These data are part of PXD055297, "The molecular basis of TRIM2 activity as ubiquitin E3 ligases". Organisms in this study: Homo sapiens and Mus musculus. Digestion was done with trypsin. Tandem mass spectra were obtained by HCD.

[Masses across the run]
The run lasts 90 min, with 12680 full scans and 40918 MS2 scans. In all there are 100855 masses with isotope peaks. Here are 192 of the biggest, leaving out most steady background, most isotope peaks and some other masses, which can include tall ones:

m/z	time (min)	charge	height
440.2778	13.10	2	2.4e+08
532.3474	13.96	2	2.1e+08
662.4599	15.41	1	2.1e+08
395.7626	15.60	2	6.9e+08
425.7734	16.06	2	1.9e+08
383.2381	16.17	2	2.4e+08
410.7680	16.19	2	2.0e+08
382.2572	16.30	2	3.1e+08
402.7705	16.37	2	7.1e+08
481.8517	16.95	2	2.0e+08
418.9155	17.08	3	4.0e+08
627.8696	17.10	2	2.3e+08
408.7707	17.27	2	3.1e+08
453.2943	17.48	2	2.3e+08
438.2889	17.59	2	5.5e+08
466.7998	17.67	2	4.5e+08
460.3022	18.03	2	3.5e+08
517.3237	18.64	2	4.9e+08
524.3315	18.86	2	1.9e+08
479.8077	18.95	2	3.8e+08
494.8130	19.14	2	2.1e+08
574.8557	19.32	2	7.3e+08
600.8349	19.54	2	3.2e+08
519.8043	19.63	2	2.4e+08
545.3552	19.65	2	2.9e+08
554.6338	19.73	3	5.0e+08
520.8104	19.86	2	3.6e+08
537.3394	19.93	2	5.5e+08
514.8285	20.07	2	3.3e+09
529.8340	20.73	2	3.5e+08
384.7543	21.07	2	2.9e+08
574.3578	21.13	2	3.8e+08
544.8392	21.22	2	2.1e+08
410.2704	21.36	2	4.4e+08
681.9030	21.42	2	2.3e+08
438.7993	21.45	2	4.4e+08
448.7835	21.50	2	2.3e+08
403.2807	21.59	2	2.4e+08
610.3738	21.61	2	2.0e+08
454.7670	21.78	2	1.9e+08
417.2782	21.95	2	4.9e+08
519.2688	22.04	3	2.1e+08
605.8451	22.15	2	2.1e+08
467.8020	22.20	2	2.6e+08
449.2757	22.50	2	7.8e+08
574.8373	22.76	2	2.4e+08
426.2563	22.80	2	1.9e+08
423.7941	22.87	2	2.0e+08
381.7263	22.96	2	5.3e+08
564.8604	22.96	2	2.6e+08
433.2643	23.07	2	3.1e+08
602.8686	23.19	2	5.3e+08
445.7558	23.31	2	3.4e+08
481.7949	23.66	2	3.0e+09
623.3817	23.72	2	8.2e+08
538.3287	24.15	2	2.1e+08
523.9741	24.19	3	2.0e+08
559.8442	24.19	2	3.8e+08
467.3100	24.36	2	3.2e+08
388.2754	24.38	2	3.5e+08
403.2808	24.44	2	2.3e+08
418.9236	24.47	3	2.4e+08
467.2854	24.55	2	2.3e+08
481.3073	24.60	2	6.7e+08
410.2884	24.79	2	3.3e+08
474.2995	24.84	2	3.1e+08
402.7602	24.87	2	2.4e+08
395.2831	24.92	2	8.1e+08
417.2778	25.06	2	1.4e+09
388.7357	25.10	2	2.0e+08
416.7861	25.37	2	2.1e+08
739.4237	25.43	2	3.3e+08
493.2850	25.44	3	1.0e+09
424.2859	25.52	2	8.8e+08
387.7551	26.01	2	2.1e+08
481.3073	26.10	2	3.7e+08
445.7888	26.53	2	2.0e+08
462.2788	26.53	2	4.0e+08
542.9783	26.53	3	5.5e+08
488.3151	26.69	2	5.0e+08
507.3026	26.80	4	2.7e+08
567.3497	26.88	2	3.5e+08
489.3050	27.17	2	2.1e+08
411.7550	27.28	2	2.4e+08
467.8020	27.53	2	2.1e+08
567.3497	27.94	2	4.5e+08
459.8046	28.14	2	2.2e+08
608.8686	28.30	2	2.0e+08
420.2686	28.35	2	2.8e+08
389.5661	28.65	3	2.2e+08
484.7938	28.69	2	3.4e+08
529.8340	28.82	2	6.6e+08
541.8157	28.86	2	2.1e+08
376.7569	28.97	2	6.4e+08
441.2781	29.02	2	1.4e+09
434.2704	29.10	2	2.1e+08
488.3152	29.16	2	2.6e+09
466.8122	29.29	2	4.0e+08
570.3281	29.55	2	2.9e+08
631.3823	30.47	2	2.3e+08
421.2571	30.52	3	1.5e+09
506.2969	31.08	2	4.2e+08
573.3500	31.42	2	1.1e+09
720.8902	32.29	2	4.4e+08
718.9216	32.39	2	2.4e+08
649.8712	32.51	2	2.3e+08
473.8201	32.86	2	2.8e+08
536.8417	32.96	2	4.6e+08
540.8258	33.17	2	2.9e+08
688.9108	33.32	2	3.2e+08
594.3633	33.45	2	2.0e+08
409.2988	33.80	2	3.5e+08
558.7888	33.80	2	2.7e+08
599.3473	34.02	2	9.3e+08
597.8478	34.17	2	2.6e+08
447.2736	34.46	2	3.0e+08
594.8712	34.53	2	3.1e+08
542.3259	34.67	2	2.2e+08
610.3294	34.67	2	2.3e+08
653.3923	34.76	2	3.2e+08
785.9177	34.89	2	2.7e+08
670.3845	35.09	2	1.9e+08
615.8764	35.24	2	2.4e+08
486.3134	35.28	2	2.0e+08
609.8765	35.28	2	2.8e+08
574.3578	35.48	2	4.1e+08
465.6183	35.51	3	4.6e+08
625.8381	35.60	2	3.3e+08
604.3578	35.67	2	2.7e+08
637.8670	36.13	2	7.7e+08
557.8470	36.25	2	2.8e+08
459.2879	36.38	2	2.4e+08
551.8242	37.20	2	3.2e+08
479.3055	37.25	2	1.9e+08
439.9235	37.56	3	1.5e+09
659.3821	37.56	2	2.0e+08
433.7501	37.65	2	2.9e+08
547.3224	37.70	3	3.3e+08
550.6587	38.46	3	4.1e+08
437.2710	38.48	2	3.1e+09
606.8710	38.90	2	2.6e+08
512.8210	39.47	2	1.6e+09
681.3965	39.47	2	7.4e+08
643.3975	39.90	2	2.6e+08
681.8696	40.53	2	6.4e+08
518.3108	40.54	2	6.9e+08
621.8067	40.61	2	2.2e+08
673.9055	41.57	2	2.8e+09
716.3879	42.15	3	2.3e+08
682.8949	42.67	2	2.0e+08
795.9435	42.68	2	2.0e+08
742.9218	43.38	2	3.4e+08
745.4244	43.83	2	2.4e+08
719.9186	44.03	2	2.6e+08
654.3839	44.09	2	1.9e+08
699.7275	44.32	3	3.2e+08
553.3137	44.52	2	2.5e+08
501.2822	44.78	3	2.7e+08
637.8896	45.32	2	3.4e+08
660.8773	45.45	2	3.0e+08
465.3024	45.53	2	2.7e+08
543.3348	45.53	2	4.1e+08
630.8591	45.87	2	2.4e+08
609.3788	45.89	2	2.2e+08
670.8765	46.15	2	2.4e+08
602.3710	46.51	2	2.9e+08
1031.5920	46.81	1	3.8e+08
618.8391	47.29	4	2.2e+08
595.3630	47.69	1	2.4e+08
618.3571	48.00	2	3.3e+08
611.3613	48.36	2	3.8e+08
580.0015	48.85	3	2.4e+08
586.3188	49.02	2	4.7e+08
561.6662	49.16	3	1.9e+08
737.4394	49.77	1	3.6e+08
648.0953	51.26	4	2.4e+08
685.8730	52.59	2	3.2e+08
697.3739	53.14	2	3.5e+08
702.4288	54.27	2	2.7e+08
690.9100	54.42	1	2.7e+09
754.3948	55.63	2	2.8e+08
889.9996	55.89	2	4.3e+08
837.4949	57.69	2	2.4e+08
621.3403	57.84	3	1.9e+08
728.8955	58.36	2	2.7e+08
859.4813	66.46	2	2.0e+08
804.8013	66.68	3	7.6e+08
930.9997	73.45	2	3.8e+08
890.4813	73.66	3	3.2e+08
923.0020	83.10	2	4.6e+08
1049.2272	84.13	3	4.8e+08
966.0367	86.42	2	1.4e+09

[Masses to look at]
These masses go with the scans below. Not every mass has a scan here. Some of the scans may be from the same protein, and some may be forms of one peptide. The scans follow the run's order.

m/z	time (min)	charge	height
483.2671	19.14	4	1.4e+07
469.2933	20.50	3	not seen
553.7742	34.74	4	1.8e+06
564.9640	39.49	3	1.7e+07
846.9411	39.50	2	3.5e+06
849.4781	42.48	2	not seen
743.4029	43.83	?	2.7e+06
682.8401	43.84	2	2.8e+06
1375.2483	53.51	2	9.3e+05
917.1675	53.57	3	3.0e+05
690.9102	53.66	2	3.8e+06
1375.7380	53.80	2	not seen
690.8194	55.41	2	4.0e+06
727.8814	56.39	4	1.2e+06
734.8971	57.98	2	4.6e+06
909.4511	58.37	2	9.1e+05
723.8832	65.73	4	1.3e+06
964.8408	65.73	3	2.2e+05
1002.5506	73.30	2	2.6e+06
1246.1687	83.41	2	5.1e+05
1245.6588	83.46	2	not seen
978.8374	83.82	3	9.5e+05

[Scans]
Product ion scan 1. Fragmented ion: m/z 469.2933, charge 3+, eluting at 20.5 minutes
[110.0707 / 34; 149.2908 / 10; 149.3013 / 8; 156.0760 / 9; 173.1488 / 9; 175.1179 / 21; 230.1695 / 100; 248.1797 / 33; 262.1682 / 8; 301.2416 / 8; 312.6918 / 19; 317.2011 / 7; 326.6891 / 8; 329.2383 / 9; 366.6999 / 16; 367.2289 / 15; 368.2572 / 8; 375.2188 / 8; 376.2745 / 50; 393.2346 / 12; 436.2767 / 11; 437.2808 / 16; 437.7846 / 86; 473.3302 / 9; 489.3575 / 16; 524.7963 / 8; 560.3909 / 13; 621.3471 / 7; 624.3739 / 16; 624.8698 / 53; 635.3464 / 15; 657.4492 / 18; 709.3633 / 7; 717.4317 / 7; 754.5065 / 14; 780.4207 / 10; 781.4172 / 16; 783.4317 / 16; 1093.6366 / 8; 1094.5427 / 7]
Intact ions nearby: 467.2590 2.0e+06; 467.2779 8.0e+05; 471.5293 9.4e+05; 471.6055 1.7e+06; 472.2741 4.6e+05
Fragment matches: 376.2745: y1; 489.3575: y2; 560.3909: y3; 657.4492: y4; 754.5065: y5; 367.2289: b1; 262.1682: b2++; 326.6891: b3++; 375.2188: b4++; 635.3464: b3-NH3; 366.6999: b4-NH3++; 624.3739: a3; 110.0707: imm H; 230.1695: tag ion
Assignment: [+229.1629]-HREPPALK[+229.1629]
Chance of being right: 0.99
Protein: La-related protein 4B (Larp4b, Q6A0A2)

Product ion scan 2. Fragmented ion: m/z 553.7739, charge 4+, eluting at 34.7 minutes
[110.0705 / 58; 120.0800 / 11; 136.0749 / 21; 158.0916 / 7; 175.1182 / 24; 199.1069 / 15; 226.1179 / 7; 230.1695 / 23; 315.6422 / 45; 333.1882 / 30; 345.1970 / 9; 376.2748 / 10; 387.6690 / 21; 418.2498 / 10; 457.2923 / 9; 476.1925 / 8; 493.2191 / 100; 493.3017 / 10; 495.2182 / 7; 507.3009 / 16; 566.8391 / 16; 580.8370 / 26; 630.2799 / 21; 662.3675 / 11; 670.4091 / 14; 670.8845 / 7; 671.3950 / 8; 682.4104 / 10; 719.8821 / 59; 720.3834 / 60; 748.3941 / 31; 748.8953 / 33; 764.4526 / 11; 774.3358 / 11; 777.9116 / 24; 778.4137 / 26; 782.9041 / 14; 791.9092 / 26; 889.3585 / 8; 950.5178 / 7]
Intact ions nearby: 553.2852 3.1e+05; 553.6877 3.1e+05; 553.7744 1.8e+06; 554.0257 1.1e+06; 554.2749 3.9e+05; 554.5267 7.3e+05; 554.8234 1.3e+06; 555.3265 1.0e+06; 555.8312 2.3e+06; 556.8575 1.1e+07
Fragment matches: 175.1182: y1; 333.1882: y3; 493.2191: y4; 630.2799: y5; 315.6422: y5++; 774.3358: y7; 387.6690: y7++; 889.3585: y8; 418.2498: b2; 507.3009: b7++; 580.8370: b8++; 662.3675: b9++; 719.8821: b10++; 748.3941: b11++; 791.9092: b12++; 158.0916: y1-NH3; 476.1925: y4-NH3; 670.4091: b4-NH3; 782.9041: b12-H2O++; 226.1179: internal PQ; 110.0705: imm H; 120.0800: imm F; 136.0749: imm Y; 230.1695: tag ion; 720.3834: b10++ iso1; 748.8953: b11++ iso1
Assignment: [+229.1629]-TSLRPQTFYDGSHC[+57.0215]SAR
Chance of being right: 0.99
Protein: S-methyl-5'-thioadenosine phosphorylase (Mtap, Q9CQ65)

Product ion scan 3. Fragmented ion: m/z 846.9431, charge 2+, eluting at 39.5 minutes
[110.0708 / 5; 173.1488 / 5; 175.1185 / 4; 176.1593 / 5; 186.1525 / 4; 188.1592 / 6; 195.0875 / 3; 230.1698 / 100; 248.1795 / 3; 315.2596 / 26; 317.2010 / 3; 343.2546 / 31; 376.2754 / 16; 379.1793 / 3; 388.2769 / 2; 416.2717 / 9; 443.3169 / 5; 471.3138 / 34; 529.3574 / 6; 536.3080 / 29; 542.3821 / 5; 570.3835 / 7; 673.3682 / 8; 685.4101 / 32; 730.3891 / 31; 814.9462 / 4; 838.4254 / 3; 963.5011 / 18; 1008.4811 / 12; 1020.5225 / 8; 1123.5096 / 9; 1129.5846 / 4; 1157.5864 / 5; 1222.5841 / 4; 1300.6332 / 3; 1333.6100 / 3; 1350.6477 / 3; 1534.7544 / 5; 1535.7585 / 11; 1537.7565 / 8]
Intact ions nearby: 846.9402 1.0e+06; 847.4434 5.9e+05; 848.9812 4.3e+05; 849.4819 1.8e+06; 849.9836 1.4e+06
Fragment matches: 376.2754: y1; 536.3080: y2; 673.3682: y3; 730.3891: y4; 1008.4811: y6; 1123.5096: y7; 1222.5841: y8; 343.2546: b1; 471.3138: b2; 570.3835: b3; 685.4101: b4; 963.5011: b6; 1020.5225: b7; 1157.5864: b8; 1333.6100: y9-NH3; 315.2596: a1; 443.3169: a2; 1129.5846: a8; 838.4254: prec-NH3++; 195.0875: internal GH; 110.0708: imm H; 230.1698: tag ion
Assignment: [+229.1629]-IQVDYDGHC[+57.0215]K[+229.1629]
Chance of being right: 0.99
Protein: Follistatin-related protein 1 (Fstl1, Q62356)

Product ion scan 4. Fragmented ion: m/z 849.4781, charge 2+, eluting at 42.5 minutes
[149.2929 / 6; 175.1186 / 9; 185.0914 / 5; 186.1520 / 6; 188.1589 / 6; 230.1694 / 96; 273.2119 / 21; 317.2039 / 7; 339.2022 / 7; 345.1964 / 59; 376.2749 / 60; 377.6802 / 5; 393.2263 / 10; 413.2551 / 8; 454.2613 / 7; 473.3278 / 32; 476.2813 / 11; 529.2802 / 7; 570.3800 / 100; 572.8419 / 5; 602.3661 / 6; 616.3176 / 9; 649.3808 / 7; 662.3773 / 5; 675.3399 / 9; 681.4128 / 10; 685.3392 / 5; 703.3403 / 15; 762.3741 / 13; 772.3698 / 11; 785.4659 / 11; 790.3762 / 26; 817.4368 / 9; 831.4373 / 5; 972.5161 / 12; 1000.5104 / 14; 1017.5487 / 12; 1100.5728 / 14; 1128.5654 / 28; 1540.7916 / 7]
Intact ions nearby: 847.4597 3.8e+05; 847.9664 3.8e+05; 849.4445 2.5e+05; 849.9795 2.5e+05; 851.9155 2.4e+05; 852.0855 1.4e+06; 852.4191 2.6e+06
Fragment matches: 376.2749: y1; 473.3278: y2; 570.3800: y3; 345.1964: b1; 529.2802: b3; 616.3176: b4; 703.3403: b5; 790.3762: b6; 1000.5104: b8; 1128.5654: b9; 681.4128: y4-NH3; 685.3392: b5-H2O; 772.3698: b6-H2O; 317.2039: a1; 972.5161: a8; 1100.5728: a9; 185.0914: internal PS; 339.2022: internal PLQ; 230.1694: tag ion
Assignment: [+229.1629]-DPSSSSPLQPPK[+229.1629]
Chance of being right: 0.99
Protein: La-related protein 4B (Larp4b, Q6A0A2)

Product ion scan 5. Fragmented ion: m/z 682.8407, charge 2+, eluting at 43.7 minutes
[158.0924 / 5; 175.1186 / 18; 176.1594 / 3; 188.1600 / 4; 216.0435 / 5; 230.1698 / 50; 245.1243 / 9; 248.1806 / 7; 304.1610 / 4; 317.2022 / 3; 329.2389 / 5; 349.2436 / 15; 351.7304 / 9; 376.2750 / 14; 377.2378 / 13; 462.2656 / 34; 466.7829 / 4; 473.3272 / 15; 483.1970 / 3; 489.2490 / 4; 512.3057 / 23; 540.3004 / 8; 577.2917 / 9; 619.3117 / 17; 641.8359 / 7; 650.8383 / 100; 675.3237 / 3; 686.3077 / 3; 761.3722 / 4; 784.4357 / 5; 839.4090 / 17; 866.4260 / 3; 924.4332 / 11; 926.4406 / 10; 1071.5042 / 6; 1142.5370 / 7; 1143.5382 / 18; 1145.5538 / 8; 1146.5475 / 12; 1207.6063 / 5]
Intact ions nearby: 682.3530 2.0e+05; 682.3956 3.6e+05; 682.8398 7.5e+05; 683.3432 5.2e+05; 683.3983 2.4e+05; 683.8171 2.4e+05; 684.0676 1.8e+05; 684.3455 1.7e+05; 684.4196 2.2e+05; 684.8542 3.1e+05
Fragment matches: 175.1186: y1; 462.2656: y4; 577.2917: y5; 377.2378: b1; 540.3004: b2; 158.0924: y1-NH3; 245.1243: y2-NH3; 761.3722: y7-CH4SO; 924.4332: y8-CH4SO; 839.4090: b5-CH4SO; 926.4406: b6-CH4SO; 349.2436: a1; 512.3057: a2; 650.8383: prec-CH4SO++; 230.1698: tag ion
Assignment: [+229.1629]-FYM[+15.9949]TDSISR
Chance of being right: 0.99
Protein: NADH-ubiquinone oxidoreductase 75 kDa subunit, mitochondrial (Ndufs1, Q91VD9)

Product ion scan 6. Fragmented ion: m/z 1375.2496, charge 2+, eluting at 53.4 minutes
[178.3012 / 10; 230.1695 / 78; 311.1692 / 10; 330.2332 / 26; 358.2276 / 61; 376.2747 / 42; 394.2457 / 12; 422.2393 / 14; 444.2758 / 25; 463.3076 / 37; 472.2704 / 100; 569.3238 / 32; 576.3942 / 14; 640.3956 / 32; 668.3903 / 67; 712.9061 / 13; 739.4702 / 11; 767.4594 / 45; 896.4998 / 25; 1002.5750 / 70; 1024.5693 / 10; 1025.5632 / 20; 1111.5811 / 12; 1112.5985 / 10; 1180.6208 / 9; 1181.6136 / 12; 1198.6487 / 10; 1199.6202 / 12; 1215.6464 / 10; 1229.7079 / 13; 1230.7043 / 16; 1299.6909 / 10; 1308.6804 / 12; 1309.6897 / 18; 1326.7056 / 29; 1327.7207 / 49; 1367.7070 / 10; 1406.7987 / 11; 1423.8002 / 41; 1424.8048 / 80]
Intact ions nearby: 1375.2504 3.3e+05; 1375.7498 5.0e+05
Fragment matches: 376.2747: y1; 463.3076: y2; 576.3942: y3; 1002.5750: y7; 1229.7079: y10; 1423.8002: y12; 358.2276: b1; 472.2704: b2; 569.3238: b3; 668.3903: b4; 767.4594: b5; 896.4998: b6; 1024.5693: b7; 1111.5811: b8; 1406.7987: y12-NH3; 1180.6208: b9-H2O; 1308.6804: b10-H2O; 330.2332: a1; 444.2758: a2; 640.3956: a4; 311.1692: internal NPV; 422.2393: internal PPGGL; 230.1695: tag ion; 1230.7043: y10 iso1; 1309.6897: b10-H2O iso1
Assignment: [+229.1629]-QNPVVEQSSQPPGGLPSNQLSK[+229.1629]
Chance of being right: 0.99
Protein: Transcription intermediary factor 1-alpha (Trim24, Q64127)

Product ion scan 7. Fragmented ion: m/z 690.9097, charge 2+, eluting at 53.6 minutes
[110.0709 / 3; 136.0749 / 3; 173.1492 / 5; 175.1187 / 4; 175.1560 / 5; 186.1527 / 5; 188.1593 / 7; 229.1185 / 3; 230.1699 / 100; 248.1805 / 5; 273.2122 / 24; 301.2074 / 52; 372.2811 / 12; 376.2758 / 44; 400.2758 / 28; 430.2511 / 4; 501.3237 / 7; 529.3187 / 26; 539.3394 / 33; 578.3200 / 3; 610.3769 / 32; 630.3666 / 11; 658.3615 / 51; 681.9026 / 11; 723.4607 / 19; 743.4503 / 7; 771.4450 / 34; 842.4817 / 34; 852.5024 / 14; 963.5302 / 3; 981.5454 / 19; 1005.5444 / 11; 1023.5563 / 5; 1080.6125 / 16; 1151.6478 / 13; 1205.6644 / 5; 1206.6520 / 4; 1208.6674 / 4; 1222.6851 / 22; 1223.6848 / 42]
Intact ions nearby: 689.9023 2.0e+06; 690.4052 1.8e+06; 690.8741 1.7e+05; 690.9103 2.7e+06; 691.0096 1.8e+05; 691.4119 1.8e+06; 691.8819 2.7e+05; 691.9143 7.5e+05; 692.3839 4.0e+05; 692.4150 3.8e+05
Fragment matches: 376.2758: y1; 539.3394: y2; 610.3769: y3; 723.4607: y4; 852.5024: y5; 981.5454: y6; 1080.6125: y7; 301.2074: b1; 400.2758: b2; 529.3187: b3; 658.3615: b4; 771.4450: b5; 842.4817: b6; 1005.5444: b7; 963.5302: y6-H2O; 273.2122: a1; 372.2811: a2; 501.3237: a3; 630.3666: a4; 743.4503: a5; 681.9026: prec-H2O++; 229.1185: internal VE; 136.0749: imm Y; 230.1699: tag ion
Assignment: [+229.1629]-AVEELAYK[+229.1629]
Chance of being right: 0.99
Protein: BUD13 homolog (Bud13, Q8R149)

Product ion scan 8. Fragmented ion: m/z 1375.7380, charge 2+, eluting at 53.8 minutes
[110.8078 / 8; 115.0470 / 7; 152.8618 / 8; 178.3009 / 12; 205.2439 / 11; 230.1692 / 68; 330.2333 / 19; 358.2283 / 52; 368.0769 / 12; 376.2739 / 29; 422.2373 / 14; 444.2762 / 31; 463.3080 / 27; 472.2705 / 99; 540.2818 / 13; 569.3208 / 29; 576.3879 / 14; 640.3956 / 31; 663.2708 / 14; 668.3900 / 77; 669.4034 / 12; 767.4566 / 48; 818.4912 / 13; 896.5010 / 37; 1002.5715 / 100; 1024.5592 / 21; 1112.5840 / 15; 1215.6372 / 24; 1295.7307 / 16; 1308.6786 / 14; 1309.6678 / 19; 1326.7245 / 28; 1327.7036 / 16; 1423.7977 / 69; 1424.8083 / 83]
Relative to scan 6, this peptide measures about 0.98 Da heavier. Shared peaks include scan 6's b5, b6, b7, y1, y2, y3, y7 and y12.
Fragment matches: 376.2739: y1; 463.3080: y2; 576.3879: y3; 818.4912: y5; 1002.5715: y7; 1423.7977: y12; 358.2283: b1; 472.2705: b2; 569.3208: b3; 668.3900: b4; 767.4566: b5; 896.5010: b6; 1024.5592: b7; 1309.6678: b10-H2O; 330.2333: a1; 444.2762: a2; 640.3956: a4; 422.2373: internal PPGGL; 230.1692: tag ion; 1424.8083: y12 iso1
Assignment: [+229.1629]-QNPVVEQSSQ[+0.9840]PPGGLPSNQLSK[+229.1629]
Chance of being right: 0.55
Other candidates: [+229.1629]-QNPVVEQSSQPPGGLPSNQLSK[+229.1629] via the M+1 peak (confidence 0.25); [+229.1629]-QNPVVEQ[+0.9840]SSQPPGGLPSNQLSK[+229.1629] (confidence 0.05)
Protein: Transcription intermediary factor 1-alpha (Trim24, Q64127)

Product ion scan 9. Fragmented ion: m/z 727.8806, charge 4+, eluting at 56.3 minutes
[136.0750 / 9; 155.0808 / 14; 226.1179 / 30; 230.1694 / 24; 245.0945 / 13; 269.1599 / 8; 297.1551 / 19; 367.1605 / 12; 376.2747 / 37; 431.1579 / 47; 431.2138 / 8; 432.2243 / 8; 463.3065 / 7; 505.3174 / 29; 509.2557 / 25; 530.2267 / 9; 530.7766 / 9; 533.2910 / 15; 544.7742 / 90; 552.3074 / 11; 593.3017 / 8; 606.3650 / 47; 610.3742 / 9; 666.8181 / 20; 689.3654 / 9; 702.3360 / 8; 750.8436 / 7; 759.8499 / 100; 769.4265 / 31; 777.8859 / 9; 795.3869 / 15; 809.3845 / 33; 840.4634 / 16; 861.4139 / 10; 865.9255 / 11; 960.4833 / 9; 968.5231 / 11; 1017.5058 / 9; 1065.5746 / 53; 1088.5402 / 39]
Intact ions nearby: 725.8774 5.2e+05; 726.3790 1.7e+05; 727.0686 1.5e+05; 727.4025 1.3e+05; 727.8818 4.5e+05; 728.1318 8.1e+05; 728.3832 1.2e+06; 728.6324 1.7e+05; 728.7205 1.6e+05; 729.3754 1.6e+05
Fragment matches: 376.2747: y1; 505.3174: y2; 606.3650: y3; 769.4265: y4; 840.4634: y5; 968.5231: y7; 1065.5746: y8; 533.2910: y8++; 552.3074: b3; 689.3654: b4; 861.4139: b6; 431.2138: b6++; 960.4833: b7; 1017.5058: b8; 509.2557: b8++; 1088.5402: b9; 544.7742: b9++; 593.3017: b10++; 666.8181: b11++; 702.3360: b12++; 759.8499: b13++; 809.3845: b14++; 865.9255: b15++; 750.8436: b13-H2O++; 155.0808: internal PG; 226.1179: internal GAP; 245.0945: internal PM[+15.9949]; 297.1551: internal PGAA; 431.1579: internal PM[+15.9949]AD; 530.2267: internal PM[+15.9949]ADV; 136.0750: imm Y; 230.1694: tag ion
Assignment: [+229.1629]-QGHHGDVGAPM[+15.9949]ADVILPGAAYTEK[+229.1629]
Chance of being right: 0.98
Protein: NADH-ubiquinone oxidoreductase 75 kDa subunit, mitochondrial (Ndufs1, Q91VD9)

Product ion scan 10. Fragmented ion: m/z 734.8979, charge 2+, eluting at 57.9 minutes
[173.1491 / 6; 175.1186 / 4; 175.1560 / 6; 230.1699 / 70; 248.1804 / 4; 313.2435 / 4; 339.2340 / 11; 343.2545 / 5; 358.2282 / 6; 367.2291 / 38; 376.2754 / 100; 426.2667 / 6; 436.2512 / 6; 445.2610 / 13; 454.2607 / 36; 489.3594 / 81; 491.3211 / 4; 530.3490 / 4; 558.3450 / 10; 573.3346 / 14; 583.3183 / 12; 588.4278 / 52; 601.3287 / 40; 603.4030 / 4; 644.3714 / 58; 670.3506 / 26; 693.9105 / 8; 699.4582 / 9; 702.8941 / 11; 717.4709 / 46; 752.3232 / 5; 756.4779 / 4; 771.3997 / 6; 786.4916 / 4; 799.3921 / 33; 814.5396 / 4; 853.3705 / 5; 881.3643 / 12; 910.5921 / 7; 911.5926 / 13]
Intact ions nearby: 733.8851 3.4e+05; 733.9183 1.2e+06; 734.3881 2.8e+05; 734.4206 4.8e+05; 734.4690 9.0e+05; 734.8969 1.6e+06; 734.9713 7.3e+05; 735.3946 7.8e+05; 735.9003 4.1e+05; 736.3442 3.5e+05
Fragment matches: 376.2754: y1; 489.3594: y2; 588.4278: y3; 717.4709: y4; 367.2291: b1; 454.2607: b2; 601.3287: b3; 752.3232: b4; 881.3643: b5; 699.4582: y4-H2O; 436.2512: b2-H2O; 583.3183: b3-H2O; 339.2340: a1; 426.2667: a2; 573.3346: a3; 853.3705: a5; 230.1699: tag ion
Assignment: [+229.1629]-HSFC[+47.9847]EVLK[+229.1629]
Chance of being right: 0.90
Protein: NADH-ubiquinone oxidoreductase 75 kDa subunit, mitochondrial (Ndufs1, Q91VD9)

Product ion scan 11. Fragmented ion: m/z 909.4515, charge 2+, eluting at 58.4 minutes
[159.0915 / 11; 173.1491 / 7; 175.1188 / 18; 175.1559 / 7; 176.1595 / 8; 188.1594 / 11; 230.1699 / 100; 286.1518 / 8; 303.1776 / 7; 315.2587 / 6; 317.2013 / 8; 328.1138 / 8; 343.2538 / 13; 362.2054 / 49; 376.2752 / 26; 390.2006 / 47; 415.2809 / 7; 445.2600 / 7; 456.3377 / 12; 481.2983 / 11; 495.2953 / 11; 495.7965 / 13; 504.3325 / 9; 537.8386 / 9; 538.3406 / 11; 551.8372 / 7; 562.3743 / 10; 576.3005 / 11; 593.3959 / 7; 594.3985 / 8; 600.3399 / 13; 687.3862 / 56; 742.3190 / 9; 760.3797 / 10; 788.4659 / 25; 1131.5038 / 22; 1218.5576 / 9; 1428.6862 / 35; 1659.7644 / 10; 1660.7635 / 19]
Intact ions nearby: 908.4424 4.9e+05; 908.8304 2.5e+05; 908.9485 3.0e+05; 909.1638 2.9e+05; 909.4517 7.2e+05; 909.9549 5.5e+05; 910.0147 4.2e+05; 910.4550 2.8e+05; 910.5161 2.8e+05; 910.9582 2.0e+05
Fragment matches: 175.1188: y1; 303.1776: y2; 687.3862: y5; 1218.5576: y9; 1428.6862: y11; 390.2006: b1; 600.3399: b3; 760.3797: b4; 1131.5038: b7; 286.1518: y2-NH3; 362.2054: a1; 742.3190: internal PLC[+57.0215]QQD; 159.0915: imm W; 230.1699: tag ion
Assignment: [+229.1629]-C[+57.0215]PLC[+57.0215]QQDWVVQR
Chance of being right: 0.99
Protein: RING-box protein 2 (Rnf7, Q9WTZ1)

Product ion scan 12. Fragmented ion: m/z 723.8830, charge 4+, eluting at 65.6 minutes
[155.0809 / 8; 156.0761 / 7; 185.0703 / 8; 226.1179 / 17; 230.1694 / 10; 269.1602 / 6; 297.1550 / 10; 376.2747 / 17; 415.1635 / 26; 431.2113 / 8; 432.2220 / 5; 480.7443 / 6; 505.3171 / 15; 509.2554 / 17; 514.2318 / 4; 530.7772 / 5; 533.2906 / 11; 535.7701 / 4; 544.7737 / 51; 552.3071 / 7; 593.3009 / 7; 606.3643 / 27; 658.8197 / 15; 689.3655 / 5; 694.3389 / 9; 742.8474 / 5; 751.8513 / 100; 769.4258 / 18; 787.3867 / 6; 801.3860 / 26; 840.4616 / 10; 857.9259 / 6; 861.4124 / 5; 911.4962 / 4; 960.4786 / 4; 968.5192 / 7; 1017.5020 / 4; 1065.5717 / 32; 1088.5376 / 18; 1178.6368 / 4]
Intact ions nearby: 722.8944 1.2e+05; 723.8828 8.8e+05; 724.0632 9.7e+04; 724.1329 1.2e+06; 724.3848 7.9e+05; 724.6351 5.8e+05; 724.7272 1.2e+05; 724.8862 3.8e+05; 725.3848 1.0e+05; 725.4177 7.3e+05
Against scan 9, the neutral mass is about 15.99 Da lighter. Recurring here: that scan's y1, y2, y3, y4, y5, y7, y8 and y8++. Moved by the same mass, divided by the ion's charge: that scan's b11++ to 658.8197, b12++ to 694.3389, b13++ to 751.8513, b14++ to 801.3860, b15++ to 857.9259.
Fragment matches: 376.2747: y1; 505.3171: y2; 606.3643: y3; 769.4258: y4; 840.4616: y5; 911.4962: y6; 968.5192: y7; 1065.5717: y8; 533.2906: y8++; 552.3071: b3; 689.3655: b4; 861.4124: b6; 431.2113: b6++; 960.4786: b7; 480.7443: b7++; 1017.5020: b8; 509.2554: b8++; 1088.5376: b9; 544.7737: b9++; 593.3009: b10++; 658.8197: b11++; 694.3389: b12++; 751.8513: b13++; 801.3860: b14++; 857.9259: b15++; 535.7701: b9-H2O++; 742.8474: b13-H2O++; 155.0809: internal PG; 226.1179: internal GAP; 297.1550: internal PGAA; 415.1635: internal PMAD; 514.2318: internal PMADV; 230.1694: tag ion
Assignment: [+229.1629]-QGHHGDVGAPMADVILPGAAYTEK[+229.1629]
Chance of being right: 0.99
Protein: NADH-ubiquinone oxidoreductase 75 kDa subunit, mitochondrial (Ndufs1, Q91VD9)

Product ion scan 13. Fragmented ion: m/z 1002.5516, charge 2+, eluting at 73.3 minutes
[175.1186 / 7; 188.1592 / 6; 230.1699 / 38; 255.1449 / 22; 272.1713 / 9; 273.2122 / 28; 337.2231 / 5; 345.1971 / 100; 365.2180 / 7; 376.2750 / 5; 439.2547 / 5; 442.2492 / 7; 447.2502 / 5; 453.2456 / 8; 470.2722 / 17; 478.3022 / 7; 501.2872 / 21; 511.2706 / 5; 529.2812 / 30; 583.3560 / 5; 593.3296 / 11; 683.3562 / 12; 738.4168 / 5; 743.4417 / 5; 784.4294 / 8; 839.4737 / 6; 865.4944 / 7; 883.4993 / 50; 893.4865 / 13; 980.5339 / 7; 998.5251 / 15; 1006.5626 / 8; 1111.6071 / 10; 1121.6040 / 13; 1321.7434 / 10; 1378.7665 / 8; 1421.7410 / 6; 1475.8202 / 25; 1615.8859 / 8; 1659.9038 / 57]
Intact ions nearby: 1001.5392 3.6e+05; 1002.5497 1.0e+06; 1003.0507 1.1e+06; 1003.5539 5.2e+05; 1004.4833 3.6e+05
Fragment matches: 175.1186: y1; 272.1713: y2; 470.2722: y4; 583.3560: y5; 784.4294: y7; 883.4993: y8; 998.5251: y9; 1111.6071: y10; 1321.7434: y12; 1378.7665: y13; 1475.8202: y14; 738.4168: y14++; 1659.9038: y16; 345.1971: b1; 442.2492: b2; 529.2812: b3; 683.3562: b5; 893.4865: b7; 1121.6040: b9; 1421.7410: b12; 255.1449: y2-NH3; 453.2456: y4-NH3; 865.4944: y8-H2O; 511.2706: b3-H2O; 501.2872: a3; 365.2180: internal PGPL; 439.2547: internal PLID; 478.3022: internal PGPLI; 593.3296: internal PGPLID; 230.1699: tag ion
Assignment: [+229.1629]-DPSPGPLIDVSNIPTPR
Chance of being right: 0.99
Protein: Exocyst complex component 4 (Exoc4, O35382)

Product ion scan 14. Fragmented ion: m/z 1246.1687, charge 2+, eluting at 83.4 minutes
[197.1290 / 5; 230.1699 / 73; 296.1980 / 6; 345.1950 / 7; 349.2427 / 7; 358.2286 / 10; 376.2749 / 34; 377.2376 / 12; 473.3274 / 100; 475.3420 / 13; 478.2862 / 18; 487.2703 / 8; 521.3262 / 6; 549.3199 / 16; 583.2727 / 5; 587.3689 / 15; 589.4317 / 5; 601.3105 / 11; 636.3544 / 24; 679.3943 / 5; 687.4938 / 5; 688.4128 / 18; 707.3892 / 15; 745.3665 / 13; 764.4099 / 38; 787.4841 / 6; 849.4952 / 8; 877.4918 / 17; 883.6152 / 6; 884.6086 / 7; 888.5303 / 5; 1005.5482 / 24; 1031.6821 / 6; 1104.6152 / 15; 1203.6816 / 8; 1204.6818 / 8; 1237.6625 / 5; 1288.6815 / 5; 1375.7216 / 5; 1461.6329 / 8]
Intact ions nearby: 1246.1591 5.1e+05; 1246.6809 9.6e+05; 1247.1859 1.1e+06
Fragment matches: 376.2749: y1; 475.3420: y2; 687.4938: y4; 883.6152: y6; 358.2286: b1; 487.2703: b2; 601.3105: b3; 745.3665: b5; 230.1699: tag ion
Assignment: [+229.1629]-QENSGPPENYDFPVVIVK[+229.1629] via the M+1 peak
Chance of being right: 0.85
Protein: Transcription intermediary factor 1-alpha (Trim24, Q64127)

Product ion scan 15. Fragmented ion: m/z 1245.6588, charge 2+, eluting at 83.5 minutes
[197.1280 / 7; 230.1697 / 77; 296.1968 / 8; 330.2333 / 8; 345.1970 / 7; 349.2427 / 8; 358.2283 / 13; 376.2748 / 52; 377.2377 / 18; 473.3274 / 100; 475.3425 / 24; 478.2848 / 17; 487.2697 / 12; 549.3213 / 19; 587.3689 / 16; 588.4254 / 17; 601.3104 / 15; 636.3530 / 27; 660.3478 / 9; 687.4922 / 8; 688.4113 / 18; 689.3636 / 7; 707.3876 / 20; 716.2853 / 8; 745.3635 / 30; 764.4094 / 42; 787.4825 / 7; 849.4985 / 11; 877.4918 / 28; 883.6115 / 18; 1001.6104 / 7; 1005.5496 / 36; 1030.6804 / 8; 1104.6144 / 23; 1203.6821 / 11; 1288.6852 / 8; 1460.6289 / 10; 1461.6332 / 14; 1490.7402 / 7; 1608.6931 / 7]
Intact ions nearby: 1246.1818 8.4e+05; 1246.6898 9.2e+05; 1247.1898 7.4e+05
Fragment matches: 376.2748: y1; 475.3425: y2; 588.4254: y3; 687.4922: y4; 883.6115: y6; 1030.6804: y7; 358.2283: b1; 487.2697: b2; 601.3104: b3; 745.3635: b5; 1460.6289: b11; 330.2333: a1; 296.1968: internal PVV; 716.2853: internal PPENYD; 230.1697: tag ion; 1461.6332: b11 iso1
Assignment: [+229.1629]-QENSGPPENYDFPVVIVK[+229.1629]
Chance of being right: 0.90
Protein: Transcription intermediary factor 1-alpha (Trim24, Q64127)

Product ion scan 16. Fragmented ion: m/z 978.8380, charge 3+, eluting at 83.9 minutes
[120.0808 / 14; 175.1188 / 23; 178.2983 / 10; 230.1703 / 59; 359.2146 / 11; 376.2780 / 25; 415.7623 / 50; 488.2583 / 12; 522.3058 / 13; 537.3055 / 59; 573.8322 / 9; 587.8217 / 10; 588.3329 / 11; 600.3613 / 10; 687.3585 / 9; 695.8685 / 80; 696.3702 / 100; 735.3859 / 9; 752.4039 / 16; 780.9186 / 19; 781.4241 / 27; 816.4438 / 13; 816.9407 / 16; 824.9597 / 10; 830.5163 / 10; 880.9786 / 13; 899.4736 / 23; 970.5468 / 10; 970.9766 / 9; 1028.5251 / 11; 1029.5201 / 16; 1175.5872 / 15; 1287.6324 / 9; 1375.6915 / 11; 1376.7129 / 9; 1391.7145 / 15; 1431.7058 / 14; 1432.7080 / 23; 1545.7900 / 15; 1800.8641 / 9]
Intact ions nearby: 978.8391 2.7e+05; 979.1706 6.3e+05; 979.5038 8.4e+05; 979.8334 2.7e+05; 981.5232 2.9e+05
Fragment matches: 175.1188: y1; 522.3058: y4; 752.4039: y6; 899.4736: y7; 1028.5251: y8; 1175.5872: y9; 1431.7058: y12; 830.5163: b3; 415.7623: b3++; 537.3055: b5++; 587.8217: b6++; 695.8685: b8++; 780.9186: b10++; 816.4438: b11++; 687.3585: b8-NH3++; 120.0808: imm F; 230.1703: tag ion; 696.3702: b8++ iso1; 781.4241: b10++ iso1; 816.9407: b11++ iso1; 1432.7080: y12 iso1
Assignment: [+229.1629]-K[+229.1629]QDQDTTDLGAQFEFTETVFR
Chance of being right: 0.99
Protein: BUD13 homolog (Bud13, Q8R149)

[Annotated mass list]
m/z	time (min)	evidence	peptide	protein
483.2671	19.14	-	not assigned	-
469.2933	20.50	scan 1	[+229.1629]-HREPPALK[+229.1629]	Larp4b
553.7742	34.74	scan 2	[+229.1629]-TSLRPQTFYDGSHC[+57.0215]SAR	Mtap
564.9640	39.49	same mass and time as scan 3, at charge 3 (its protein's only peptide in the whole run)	[+229.1629]-IQVDYDGHC[+57.0215]K[+229.1629]	Fstl1 (rests on one peptide)
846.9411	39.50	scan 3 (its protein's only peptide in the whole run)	[+229.1629]-IQVDYDGHC[+57.0215]K[+229.1629]	Fstl1 (rests on one peptide)
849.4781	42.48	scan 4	[+229.1629]-DPSSSSPLQPPK[+229.1629]	Larp4b
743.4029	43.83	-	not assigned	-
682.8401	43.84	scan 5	[+229.1629]-FYM[+15.9949]TDSISR	Ndufs1
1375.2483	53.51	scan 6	[+229.1629]-QNPVVEQSSQPPGGLPSNQLSK[+229.1629]	Trim24
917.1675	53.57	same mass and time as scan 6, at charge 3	[+229.1629]-QNPVVEQSSQPPGGLPSNQLSK[+229.1629]	Trim24
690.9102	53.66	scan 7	[+229.1629]-AVEELAYK[+229.1629]	Bud13
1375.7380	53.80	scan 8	[+229.1629]-QNPVVEQSSQ[+0.9840]PPGGLPSNQLSK[+229.1629] (uncertain)	Trim24
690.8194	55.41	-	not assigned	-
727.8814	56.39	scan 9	[+229.1629]-QGHHGDVGAPM[+15.9949]ADVILPGAAYTEK[+229.1629]	Ndufs1
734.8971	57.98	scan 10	[+229.1629]-HSFC[+47.9847]EVLK[+229.1629]	Ndufs1
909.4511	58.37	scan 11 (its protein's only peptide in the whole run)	[+229.1629]-C[+57.0215]PLC[+57.0215]QQDWVVQR	Rnf7 (rests on one peptide)
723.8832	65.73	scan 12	[+229.1629]-QGHHGDVGAPMADVILPGAAYTEK[+229.1629]	Ndufs1
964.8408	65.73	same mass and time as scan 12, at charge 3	[+229.1629]-QGHHGDVGAPMADVILPGAAYTEK[+229.1629]	Ndufs1
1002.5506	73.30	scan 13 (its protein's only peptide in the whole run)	[+229.1629]-DPSPGPLIDVSNIPTPR	Exoc4 (rests on one peptide)
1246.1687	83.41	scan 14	[+229.1629]-QENSGPPENYDFPVVIVK[+229.1629] via the M+1 peak	Trim24
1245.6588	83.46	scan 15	[+229.1629]-QENSGPPENYDFPVVIVK[+229.1629]	Trim24
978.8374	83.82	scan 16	[+229.1629]-K[+229.1629]QDQDTTDLGAQFEFTETVFR	Bud13

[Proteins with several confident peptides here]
- Scans 1 and 4: 2 peptides of La-related protein 4B (Larp4b, Q6A0A2). These scans cover residues 662-673 and 696-703 of its 741 residues.
- Scans 5, 9, 10 and 12: 3 peptides of NADH-ubiquinone oxidoreductase 75 kDa subunit, mitochondrial (Ndufs1, Q91VD9). These scans cover residues 460-467, 569-592 and 694-702 of its 727 residues.
- Scans 6, 8, 14 and 15: 2 peptides of Transcription intermediary factor 1-alpha (Trim24, Q64127). These scans cover residues 437-458 and 725-742 of its 1051 residues.
- Scans 7 and 16: 2 peptides of BUD13 homolog (Bud13, Q8R149). These scans cover residues 462-482 and 624-631 of its 637 residues.